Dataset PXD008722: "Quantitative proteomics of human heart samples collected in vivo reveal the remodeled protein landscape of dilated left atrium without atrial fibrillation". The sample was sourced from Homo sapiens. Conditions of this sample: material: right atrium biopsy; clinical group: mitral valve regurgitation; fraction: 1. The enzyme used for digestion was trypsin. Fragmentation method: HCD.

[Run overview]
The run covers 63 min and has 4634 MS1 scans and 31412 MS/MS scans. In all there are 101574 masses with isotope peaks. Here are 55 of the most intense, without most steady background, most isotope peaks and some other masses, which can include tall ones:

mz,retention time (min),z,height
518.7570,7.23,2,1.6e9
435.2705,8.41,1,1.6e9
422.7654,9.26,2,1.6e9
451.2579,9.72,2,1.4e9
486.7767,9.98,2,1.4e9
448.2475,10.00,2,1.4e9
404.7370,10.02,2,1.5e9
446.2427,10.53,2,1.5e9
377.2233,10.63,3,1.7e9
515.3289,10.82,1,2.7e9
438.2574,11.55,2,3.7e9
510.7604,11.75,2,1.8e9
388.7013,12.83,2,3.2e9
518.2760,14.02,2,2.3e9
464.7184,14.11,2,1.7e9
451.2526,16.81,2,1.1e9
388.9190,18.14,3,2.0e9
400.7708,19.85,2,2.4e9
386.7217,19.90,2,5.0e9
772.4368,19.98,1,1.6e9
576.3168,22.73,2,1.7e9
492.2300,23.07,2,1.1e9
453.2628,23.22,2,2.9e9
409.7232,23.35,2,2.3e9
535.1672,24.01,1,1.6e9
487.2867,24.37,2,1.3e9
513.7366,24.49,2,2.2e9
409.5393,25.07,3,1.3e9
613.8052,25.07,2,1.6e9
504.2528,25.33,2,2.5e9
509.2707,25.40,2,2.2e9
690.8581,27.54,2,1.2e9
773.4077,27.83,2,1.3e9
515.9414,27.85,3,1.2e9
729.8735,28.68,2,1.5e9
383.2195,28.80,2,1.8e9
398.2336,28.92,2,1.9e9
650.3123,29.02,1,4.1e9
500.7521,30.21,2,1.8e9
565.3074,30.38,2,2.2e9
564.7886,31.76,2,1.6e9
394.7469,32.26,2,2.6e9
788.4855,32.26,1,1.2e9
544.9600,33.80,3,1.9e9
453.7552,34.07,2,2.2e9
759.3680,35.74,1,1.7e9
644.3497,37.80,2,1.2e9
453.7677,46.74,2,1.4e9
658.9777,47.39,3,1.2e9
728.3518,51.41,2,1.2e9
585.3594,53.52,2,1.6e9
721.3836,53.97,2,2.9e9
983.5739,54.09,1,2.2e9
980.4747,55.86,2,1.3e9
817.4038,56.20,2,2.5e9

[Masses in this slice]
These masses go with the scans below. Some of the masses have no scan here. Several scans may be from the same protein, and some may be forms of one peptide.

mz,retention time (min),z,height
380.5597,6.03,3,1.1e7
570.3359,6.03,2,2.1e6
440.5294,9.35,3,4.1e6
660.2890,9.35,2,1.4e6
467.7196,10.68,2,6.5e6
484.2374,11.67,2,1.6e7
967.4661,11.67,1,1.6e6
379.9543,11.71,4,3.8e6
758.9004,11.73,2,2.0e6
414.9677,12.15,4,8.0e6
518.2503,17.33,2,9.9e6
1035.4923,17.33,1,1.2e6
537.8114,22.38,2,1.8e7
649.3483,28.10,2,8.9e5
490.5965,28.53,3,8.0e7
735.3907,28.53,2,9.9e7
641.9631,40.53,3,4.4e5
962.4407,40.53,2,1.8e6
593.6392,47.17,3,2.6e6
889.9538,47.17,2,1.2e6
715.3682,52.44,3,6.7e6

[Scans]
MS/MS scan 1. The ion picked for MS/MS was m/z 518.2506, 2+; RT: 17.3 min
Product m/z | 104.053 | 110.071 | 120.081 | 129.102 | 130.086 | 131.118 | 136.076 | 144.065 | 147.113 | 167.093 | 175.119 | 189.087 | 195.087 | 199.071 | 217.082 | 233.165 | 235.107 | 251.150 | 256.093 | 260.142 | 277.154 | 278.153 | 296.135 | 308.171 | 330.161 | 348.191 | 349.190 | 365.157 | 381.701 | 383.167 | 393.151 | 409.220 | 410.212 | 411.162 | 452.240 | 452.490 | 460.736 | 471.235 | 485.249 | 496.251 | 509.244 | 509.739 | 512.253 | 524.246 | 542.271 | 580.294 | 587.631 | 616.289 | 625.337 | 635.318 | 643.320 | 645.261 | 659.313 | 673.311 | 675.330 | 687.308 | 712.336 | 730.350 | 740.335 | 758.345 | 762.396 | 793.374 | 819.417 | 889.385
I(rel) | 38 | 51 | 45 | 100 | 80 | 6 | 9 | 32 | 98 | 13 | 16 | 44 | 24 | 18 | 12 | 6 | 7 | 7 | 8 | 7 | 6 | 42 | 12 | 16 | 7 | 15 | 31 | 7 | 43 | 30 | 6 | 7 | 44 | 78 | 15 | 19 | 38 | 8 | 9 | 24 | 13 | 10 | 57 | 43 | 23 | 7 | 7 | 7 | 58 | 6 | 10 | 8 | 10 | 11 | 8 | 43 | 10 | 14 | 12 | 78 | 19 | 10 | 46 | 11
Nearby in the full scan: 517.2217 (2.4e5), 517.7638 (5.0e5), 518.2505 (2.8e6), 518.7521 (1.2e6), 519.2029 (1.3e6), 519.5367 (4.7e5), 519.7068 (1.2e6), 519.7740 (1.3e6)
Suggested sequence: DTGHIYAMK 99%
Peaks accounted for:
mz,ion
129.102,y1-H2O
147.113,y1
130.086,y1-NH3
411.162,b4
758.345,b7
625.337,y5
512.253,y4
110.071,Imm-H
819.417,y7
410.212,y7++
189.087,a2
687.308,b6
524.246,b5
381.701,y6++
278.153,y2
104.053,Imm-M
460.736,y8++
349.190,y3
383.167,a4
195.087,internal GH
496.251,a5
762.396,y6
199.071,b2-H2O
308.171,internal GHI
348.191,internal IYA
730.350,a7
167.093,internal GH-CO
509.244,precursor-H2O++
740.335,b7-H2O
217.082,b2
296.135,internal TGH
889.385,b8
509.739,precursor-NH3++
659.313,a6
485.249,internal HIYA
136.076,Imm-Y
471.235,internal GHIY
256.093,b3-H2O
409.220,internal TGHI
251.150,internal HI
235.107,internal YA
260.142,y2-H2O
277.154,internal IY
393.151,b4-H2O

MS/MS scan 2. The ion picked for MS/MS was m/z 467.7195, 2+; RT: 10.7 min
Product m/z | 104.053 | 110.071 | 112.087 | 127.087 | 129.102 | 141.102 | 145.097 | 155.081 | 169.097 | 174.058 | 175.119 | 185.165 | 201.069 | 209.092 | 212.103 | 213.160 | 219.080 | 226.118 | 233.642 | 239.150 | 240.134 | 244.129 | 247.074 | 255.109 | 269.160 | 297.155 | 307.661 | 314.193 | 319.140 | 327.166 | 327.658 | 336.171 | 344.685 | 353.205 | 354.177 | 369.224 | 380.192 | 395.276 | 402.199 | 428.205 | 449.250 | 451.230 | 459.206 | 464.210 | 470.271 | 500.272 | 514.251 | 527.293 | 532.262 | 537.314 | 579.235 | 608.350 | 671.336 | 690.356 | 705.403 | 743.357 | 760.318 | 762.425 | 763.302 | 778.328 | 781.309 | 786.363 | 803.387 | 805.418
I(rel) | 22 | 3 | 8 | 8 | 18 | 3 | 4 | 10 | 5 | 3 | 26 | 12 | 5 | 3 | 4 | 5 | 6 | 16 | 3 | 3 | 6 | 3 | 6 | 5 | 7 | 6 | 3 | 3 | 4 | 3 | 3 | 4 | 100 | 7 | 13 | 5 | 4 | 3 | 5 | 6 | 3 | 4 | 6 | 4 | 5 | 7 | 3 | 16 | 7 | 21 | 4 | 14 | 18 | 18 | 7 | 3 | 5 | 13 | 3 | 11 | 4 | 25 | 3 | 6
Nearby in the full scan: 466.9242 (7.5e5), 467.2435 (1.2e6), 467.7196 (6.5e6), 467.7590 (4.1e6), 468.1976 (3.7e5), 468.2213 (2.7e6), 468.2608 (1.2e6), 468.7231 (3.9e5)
Suggested sequence: MDGNWRR 70%
Peaks accounted for:
mz,ion
344.685,y5++
175.119,y1
786.363,y6-NH3
104.053,Imm-M
671.336,y5-NH3
112.087,Imm-R-NH3
500.272,y3-NH3
247.074,b2
219.080,a2
459.206,precursor-NH3++
402.199,y6++
760.318,b6
336.171,y5-NH3++
314.193,y2-NH3
514.251,internal GNWR
307.661,y4-NH3++
803.387,y6

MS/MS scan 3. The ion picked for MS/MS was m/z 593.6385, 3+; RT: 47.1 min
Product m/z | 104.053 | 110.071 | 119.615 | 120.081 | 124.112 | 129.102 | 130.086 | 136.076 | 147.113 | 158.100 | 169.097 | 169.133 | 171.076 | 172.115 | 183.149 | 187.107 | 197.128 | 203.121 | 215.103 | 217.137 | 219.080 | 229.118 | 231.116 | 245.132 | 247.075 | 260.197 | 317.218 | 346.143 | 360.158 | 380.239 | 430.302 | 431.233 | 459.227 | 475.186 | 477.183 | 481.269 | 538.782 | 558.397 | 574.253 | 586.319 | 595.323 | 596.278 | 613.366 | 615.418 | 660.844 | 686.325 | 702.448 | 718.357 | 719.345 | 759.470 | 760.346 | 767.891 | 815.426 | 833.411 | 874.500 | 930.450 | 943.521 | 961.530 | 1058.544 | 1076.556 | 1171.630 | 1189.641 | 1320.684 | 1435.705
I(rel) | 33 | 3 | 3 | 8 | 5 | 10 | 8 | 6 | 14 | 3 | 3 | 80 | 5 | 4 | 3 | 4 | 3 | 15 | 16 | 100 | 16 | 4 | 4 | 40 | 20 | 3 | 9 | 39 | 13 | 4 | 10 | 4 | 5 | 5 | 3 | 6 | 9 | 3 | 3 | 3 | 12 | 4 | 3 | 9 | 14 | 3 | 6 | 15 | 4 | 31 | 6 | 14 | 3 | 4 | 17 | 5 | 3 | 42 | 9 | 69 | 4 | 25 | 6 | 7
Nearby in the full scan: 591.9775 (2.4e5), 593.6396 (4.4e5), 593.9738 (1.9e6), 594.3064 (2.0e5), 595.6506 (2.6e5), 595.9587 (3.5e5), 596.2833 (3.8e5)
Suggested sequence: IMVDMLDSDGSGKLGLK 99%
Peaks accounted for:
mz,ion
217.137,a2
1076.556,y11
961.530,y10
245.132,b2
346.143,internal MVD
104.053,Imm-M
759.470,y8
1189.641,y12
247.075,internal DM
874.500,y9
219.080,internal DM-CO
215.103,internal VD
718.357,y14++
203.121,internal MV-CO
147.113,y1
660.844,y13++
767.891,y15++
360.158,internal DML
595.323,y12++
430.302,y4
129.102,y1-H2O
1058.544,y11-H2O
317.218,y3
538.782,y11++
615.418,y6
130.086,y1-NH3
1435.705,y14
702.448,y7
481.269,y10++
1320.684,y13
459.227,b4
475.186,internal DMLD
380.239,y8++
431.233,a4
1171.630,y12-H2O
229.118,internal LD
187.107,internal VD-CO
231.116,internal MV
833.411,y16++
943.521,y10-H2O
586.319,y12-H2O++
477.183,internal MVDM
558.397,y5
260.197,y2

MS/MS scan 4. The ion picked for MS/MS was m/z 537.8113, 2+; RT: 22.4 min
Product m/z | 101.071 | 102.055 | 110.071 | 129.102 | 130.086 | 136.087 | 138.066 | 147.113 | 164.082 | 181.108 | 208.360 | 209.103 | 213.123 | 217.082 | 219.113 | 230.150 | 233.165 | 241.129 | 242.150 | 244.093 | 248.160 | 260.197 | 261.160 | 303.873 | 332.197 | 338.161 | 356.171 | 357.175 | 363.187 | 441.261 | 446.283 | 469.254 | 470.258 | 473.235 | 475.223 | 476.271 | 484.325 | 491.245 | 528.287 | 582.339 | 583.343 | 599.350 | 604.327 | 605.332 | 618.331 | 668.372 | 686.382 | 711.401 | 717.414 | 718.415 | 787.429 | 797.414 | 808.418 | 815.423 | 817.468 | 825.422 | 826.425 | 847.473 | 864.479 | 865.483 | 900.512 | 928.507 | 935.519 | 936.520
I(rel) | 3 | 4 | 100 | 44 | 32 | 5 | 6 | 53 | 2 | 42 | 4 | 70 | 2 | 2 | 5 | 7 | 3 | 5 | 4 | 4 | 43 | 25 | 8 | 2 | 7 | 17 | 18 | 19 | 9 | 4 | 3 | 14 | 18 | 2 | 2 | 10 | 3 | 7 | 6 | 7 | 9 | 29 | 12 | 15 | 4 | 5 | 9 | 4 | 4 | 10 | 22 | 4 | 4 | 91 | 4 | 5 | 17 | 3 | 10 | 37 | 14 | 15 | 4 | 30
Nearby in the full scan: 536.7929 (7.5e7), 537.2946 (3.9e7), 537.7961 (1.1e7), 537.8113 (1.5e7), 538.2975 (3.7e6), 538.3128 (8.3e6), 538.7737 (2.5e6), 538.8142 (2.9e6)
Suggested sequence: TRLLDSEIK 99%
Peaks accounted for:
mz,ion
815.423,b7
147.113,y1
129.102,y1-H2O
130.086,y1-NH3
599.350,b5
260.197,y2
787.429,a7
928.507,b8
900.512,a8
476.271,y4
686.382,b6
241.129,b2-NH3
668.372,b6-H2O
102.055,Imm-E
797.414,b7-H2O
817.468,y7
484.325,b4

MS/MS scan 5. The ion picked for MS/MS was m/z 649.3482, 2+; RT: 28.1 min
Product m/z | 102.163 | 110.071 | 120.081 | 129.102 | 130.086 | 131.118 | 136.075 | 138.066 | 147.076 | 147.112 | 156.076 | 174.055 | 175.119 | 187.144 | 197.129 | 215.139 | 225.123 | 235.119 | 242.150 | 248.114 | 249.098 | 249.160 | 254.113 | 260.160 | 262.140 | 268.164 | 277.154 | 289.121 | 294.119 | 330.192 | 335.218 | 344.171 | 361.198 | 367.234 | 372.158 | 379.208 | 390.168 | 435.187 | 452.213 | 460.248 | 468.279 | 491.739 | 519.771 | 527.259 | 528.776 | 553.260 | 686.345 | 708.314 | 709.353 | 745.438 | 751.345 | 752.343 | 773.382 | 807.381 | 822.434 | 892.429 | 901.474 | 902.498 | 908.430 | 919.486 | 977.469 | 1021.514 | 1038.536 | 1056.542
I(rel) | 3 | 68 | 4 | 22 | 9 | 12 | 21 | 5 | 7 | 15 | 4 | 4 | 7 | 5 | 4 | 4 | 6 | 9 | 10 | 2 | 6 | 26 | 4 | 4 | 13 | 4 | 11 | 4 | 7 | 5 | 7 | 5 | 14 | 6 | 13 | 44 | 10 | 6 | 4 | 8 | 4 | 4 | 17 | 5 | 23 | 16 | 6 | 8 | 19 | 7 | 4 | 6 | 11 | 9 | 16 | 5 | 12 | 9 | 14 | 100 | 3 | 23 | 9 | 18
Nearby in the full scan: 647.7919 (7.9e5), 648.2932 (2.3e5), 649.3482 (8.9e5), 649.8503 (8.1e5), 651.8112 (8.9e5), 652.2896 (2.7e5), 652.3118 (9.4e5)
Suggested sequence: LQHPLGVTW[Trp->Kynurenin]DK 90%
Peaks accounted for:
mz,ion
919.486,y8
110.071,Imm-H
379.208,b3
528.776,y9++
129.102,y1-H2O
709.353,y6
1056.542,y9
519.771,y9-H2O++
822.434,y7
553.260,y4
147.112,y1
361.198,b3-H2O
262.140,y2
901.474,y8-H2O
242.150,b2
235.119,internal HP
130.086,y1-NH3
1038.536,y9-H2O
460.248,y8++
745.438,b7
225.123,b2-NH3
367.234,internal PLGV
435.187,y3-NH3
452.213,y3
268.164,internal PLG
468.279,internal PLGVT

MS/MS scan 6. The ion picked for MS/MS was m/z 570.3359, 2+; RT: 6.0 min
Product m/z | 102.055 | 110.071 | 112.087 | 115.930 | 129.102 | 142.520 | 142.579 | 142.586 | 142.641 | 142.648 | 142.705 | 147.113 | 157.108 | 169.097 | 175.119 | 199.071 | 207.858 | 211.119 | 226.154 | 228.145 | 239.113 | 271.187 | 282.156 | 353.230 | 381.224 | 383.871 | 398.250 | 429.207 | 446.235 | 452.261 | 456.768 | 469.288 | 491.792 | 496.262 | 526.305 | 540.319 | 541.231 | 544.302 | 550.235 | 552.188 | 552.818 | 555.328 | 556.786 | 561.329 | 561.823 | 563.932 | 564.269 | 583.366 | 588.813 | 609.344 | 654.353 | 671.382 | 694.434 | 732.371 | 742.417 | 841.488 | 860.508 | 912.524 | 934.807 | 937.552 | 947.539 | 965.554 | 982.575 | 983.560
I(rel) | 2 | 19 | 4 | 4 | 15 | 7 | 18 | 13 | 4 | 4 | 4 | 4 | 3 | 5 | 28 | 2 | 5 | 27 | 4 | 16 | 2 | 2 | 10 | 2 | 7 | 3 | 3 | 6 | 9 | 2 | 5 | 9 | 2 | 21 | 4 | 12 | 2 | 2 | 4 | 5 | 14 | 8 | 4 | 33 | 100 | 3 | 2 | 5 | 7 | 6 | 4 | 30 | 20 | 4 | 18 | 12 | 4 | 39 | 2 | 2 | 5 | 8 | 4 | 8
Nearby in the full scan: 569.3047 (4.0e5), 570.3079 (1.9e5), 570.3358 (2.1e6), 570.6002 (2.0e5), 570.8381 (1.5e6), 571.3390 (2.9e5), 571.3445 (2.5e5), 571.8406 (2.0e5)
Suggested sequence: ARAVAPKPSSR 99%
Peaks accounted for:
mz,ion
561.823,precursor-NH3++
912.524,y9
561.329,precursor-H2O++
671.382,y6
175.119,y1
211.119,b2-NH3
694.434,b7
742.417,y7
228.145,b2
841.488,y8
282.156,b3-NH3
446.235,y4
469.288,b5
965.554,b10
381.224,b4-NH3
429.207,y4-NH3
947.539,b10-H2O
456.768,y9++
169.097,internal AP
226.154,internal PK
112.087,Imm-R-NH3
654.353,y6-NH3
526.305,y10-NH3++
860.508,b9-H2O
398.250,b4
157.108,y1-H2O
271.187,a3
452.261,b5-NH3
937.552,a10

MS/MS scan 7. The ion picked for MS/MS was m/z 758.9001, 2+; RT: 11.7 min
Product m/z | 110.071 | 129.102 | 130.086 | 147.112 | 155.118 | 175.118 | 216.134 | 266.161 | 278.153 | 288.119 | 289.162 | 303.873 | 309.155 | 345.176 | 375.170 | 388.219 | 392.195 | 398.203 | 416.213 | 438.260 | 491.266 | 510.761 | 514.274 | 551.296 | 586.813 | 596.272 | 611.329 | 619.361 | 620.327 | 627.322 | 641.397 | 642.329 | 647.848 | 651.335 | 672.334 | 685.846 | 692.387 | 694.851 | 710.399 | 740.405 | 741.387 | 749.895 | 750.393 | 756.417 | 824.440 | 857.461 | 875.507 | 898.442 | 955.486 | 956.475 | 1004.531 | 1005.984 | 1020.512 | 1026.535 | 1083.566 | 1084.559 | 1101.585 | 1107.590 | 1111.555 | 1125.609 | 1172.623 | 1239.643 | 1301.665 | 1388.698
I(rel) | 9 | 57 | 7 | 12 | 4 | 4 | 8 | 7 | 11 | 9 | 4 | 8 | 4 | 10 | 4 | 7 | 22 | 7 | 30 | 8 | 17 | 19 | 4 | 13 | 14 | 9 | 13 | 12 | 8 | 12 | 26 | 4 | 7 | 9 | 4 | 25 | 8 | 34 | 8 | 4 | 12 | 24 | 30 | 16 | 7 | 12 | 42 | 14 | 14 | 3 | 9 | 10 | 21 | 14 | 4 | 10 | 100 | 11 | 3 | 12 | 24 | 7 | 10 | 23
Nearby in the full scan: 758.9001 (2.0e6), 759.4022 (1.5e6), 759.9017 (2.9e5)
Suggested sequence: KSEAPFTHKVNMK 99%
Peaks accounted for:
mz,ion
1101.585,y9
129.102,y1-H2O
694.851,y12++
750.393,precursor-NH3++
416.213,b4
685.846,b12++
749.895,precursor-H2O++
1172.623,y10
1388.698,y12
392.195,y3
491.266,y4
756.417,y6
898.442,b8
586.813,y10++
1026.535,b9
611.329,internal PFTHK
551.296,y9++
857.461,y7
1125.609,b10
619.361,y5
147.112,y1
1107.590,b10-H2O
278.153,y2
1301.665,y11
345.176,b3
1084.559,y9-NH3
1004.531,y8
288.119,internal SEA
110.071,Imm-H
651.335,y11++
710.399,internal PFTHKV
216.134,b2
620.327,b11++
398.203,b4-H2O
266.161,internal HK
388.219,a4
130.086,y1-NH3
1239.643,b11
1083.566,y9-H2O
375.170,y3-NH3
514.274,internal FTHK
642.329,b6-H2O

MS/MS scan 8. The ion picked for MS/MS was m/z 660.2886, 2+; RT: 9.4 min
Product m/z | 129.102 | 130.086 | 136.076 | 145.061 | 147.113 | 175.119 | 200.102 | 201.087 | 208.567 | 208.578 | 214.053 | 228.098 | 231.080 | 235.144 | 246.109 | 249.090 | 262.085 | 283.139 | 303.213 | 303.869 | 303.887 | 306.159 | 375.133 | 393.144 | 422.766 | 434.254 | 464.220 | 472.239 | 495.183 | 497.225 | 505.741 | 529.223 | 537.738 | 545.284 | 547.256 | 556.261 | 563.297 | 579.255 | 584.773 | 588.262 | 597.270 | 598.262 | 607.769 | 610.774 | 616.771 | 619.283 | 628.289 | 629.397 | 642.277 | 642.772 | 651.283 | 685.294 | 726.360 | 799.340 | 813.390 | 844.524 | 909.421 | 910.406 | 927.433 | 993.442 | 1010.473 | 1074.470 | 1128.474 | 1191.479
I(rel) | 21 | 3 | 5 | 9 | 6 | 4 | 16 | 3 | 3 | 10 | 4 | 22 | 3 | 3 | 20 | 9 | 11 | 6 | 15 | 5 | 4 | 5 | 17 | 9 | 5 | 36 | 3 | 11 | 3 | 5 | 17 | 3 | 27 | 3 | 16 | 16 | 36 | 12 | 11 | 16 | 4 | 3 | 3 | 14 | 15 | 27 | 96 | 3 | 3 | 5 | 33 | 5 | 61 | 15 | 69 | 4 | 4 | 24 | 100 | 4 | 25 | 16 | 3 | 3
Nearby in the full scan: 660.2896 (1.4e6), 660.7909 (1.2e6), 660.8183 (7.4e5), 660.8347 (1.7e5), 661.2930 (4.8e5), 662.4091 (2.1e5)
Suggested sequence: SGTM[Oxidation]NSYEMRK 99%
Peaks accounted for:
mz,ion
927.433,y7
628.289,precursor-CH4SO++
813.390,y6
726.360,y5
563.297,y4
434.254,y3
651.283,precursor-H2O++
537.738,y8++
1010.473,y8-CH4SO
910.406,y7-NH3
228.098,b3-H2O
129.102,y1-H2O
246.109,b3
505.741,y8-CH4SO++
375.133,b4-H2O
588.262,y9++
556.261,y9-CH4SO++
1074.470,y8
616.771,y10++
303.213,y2
579.255,y9-H2O++
584.773,y10-CH4SO++
262.085,internal M[Oxidation]N
393.144,b4
249.090,internal TM[Oxidation]
145.061,b2
147.113,y1
136.076,Imm-Y
909.421,y7-H2O
545.284,y4-H2O
231.080,internal TM[Oxidation]-H2O
529.223,y8-NH3++
130.086,y1-NH3
464.220,y7++
607.769,y10-H2O++

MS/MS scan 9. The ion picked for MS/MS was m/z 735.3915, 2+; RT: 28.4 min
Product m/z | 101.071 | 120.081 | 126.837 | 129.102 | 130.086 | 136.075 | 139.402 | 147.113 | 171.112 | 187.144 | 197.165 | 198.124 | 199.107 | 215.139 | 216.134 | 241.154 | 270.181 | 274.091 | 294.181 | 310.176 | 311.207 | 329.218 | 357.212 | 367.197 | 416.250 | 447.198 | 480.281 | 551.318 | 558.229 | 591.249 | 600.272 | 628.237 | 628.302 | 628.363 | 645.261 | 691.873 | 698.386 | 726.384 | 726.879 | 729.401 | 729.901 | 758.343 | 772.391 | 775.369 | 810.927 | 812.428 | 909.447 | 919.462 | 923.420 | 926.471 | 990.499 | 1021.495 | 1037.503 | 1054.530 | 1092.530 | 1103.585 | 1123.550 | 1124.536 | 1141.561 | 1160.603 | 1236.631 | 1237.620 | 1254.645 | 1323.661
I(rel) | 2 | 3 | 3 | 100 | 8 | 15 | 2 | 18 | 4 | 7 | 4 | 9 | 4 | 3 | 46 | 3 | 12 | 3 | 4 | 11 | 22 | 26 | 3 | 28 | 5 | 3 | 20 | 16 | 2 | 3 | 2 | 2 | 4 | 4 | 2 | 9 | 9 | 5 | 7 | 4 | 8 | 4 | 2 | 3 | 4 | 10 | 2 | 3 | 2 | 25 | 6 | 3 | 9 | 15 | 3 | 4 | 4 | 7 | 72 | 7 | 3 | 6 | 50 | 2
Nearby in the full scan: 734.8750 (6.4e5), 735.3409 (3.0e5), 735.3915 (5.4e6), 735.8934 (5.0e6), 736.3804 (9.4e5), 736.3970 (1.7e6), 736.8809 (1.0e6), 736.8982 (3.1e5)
Suggested sequence: SKLSQNNFALGYK 99%
Peaks accounted for:
mz,ion
129.102,y1-H2O
1141.561,y10
1254.645,y11
216.134,b2
367.197,y3
329.218,b3
926.471,y8
311.207,b3-H2O
480.281,y4
147.113,y1
551.318,y5
136.075,Imm-Y
1054.530,y9
310.176,y2
812.428,y7
698.386,y6
198.124,b2-H2O
691.873,y12++
1037.503,y9-NH3
130.086,y1-NH3
1124.536,y10-NH3
1160.603,b11
726.879,precursor-NH3++
1237.620,y11-NH3
990.499,b9
416.250,b4
726.384,precursor-H2O++
171.112,internal LG
199.107,b2-NH3
1103.585,b10
1123.550,y10-H2O
1236.631,y11-H2O
919.462,b8
447.198,internal NNFA
120.081,Imm-F
909.447,y8-NH3
1323.661,b12
101.071,Imm-Q
772.391,b7

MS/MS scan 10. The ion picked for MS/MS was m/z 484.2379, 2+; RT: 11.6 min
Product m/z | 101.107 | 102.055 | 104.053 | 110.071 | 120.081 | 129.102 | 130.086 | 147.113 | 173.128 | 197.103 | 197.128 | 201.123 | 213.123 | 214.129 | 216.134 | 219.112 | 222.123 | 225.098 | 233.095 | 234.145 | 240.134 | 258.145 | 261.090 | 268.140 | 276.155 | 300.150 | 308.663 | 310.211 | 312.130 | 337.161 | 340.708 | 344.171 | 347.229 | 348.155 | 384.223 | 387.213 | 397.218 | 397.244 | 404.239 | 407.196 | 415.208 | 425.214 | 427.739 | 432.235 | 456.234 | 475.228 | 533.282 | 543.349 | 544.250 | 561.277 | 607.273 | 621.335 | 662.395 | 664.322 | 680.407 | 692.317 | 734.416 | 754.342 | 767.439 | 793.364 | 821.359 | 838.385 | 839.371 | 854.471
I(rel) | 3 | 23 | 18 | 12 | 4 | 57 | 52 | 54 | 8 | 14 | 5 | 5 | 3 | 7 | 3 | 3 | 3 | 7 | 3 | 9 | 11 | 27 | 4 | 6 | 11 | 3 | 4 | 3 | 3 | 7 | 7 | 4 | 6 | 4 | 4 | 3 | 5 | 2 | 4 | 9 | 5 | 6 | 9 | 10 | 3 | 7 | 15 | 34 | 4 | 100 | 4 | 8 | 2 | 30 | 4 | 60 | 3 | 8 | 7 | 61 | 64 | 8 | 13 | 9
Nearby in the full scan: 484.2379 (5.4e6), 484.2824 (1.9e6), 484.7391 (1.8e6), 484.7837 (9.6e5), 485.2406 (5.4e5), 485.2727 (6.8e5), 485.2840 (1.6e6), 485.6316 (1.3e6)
Suggested sequence: GRFAEMEK 99%
Peaks accounted for:
mz,ion
561.277,b5
821.359,b7
793.364,a7
692.317,b6
129.102,y1-H2O
147.113,y1
130.086,y1-NH3
664.322,a6
258.145,y2-H2O
102.055,Imm-E
104.053,Imm-M
533.282,a5
197.103,b2-NH3
276.155,y2
432.235,b4
407.196,y3
754.342,y6
214.129,b2
475.228,precursor-H2O++
415.208,b4-NH3
404.239,a4
120.081,Imm-F
544.250,b5-NH3
344.171,b3-NH3
261.090,internal EM
348.155,internal FAE
607.273,y5
101.107,Imm-K
219.112,internal FA
233.095,internal EM-CO

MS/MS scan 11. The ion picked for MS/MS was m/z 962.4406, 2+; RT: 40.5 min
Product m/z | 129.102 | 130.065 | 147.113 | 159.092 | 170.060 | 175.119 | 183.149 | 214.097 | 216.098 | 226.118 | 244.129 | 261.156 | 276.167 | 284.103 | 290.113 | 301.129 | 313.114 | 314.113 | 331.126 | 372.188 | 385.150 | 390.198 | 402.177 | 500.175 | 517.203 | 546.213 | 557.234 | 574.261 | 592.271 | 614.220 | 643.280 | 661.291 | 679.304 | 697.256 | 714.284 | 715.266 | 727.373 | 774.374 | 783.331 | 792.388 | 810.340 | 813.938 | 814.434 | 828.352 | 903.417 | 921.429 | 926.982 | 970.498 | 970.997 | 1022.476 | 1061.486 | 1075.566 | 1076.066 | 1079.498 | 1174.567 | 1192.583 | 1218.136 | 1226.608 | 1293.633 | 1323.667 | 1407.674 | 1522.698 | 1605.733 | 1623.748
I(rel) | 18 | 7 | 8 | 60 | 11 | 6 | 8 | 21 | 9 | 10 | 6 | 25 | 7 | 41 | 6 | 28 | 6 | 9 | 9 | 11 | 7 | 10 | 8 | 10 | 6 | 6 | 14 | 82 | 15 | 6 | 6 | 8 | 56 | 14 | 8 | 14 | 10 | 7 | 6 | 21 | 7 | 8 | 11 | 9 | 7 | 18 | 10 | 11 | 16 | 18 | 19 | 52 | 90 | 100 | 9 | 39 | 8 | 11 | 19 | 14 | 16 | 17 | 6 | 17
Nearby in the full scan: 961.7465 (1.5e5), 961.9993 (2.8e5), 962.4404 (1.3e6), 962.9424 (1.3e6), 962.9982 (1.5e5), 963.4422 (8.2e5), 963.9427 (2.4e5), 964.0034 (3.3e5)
Suggested sequence: WNTDNTLGTEISW[Oxidation]ENK 90%
Peaks accounted for:
mz,ion
1079.498,y9
574.261,y4-H2O
159.092,Imm-W
679.304,y5
284.103,b2-NH3
1192.583,y10
301.129,b2
261.156,y2
792.388,y6
1061.486,y9-H2O
1293.633,y11
921.429,y7
1022.476,y8
129.102,y1-H2O
1522.698,y13
1623.748,y14
1407.674,y12
592.271,y4
715.266,b6-NH3
372.188,y3-H2O
500.175,b4-NH3
390.198,y3
828.352,b7-NH3
216.098,internal NT
331.126,internal NTD
1174.567,y10-H2O
402.177,b3
661.291,y5-H2O
714.284,b6-H2O
147.113,y1
774.374,y6-H2O
903.417,y7-H2O
385.150,b3-NH3
614.220,b5-NH3
290.113,internal SW[Oxidation]
244.129,y2-NH3
517.203,b4
1605.733,y14-H2O
313.114,internal NTD-H2O

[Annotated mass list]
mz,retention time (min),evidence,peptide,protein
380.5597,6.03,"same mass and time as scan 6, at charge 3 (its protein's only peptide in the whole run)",ARAVAPKPSSR,NDUFS7 (rests on one peptide)
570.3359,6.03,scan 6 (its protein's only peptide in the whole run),ARAVAPKPSSR,NDUFS7 (rests on one peptide)
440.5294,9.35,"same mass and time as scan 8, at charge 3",SGTM[Oxidation]NSYEMRK,CAPN2
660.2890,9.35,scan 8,SGTM[Oxidation]NSYEMRK,CAPN2
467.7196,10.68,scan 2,MDGNWRR (uncertain),"CAPN2, if the peptide is right"
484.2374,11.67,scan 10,GRFAEMEK,NEXN
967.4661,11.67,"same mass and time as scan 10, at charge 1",GRFAEMEK,NEXN
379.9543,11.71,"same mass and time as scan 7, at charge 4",KSEAPFTHKVNMK,NEXN
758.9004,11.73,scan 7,KSEAPFTHKVNMK,NEXN
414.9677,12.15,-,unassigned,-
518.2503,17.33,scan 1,DTGHIYAMK,STK38L
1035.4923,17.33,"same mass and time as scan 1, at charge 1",DTGHIYAMK,STK38L
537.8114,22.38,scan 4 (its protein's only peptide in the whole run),TRLLDSEIK,PSMC3 (rests on one peptide)
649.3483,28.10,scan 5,LQHPLGVTW[Trp->Kynurenin]DK,NHLRC2
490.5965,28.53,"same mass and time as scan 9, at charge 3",SKLSQNNFALGYK,VDAC3
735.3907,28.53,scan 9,SKLSQNNFALGYK,VDAC3
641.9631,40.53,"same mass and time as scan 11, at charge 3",WNTDNTLGTEISW[Oxidation]ENK,VDAC3
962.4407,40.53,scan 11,WNTDNTLGTEISW[Oxidation]ENK,VDAC3
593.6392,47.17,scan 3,IMVDMLDSDGSGKLGLK,CAPN2
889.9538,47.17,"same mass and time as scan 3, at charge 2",IMVDMLDSDGSGKLGLK,CAPN2
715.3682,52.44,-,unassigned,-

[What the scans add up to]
- Scans 3 and 8: 2 peptides of Calpain-2 catalytic subunit (CAPN2, P17655). These scans cover residues 579-595 and 619-629 of its 700 residues. Scan 2 may belong here too.
- Scans 7 and 10: 2 peptides of Nexilin (NEXN, Q0ZGT2). These scans cover residues 104-111 and 502-514 of its 675 residues.
- Scans 9 and 11: 2 peptides of Non-selective voltage-gated ion channel VDAC3 (VDAC3, Q9Y277). These scans cover residues 75-90 and 162-174 of its 283 residues.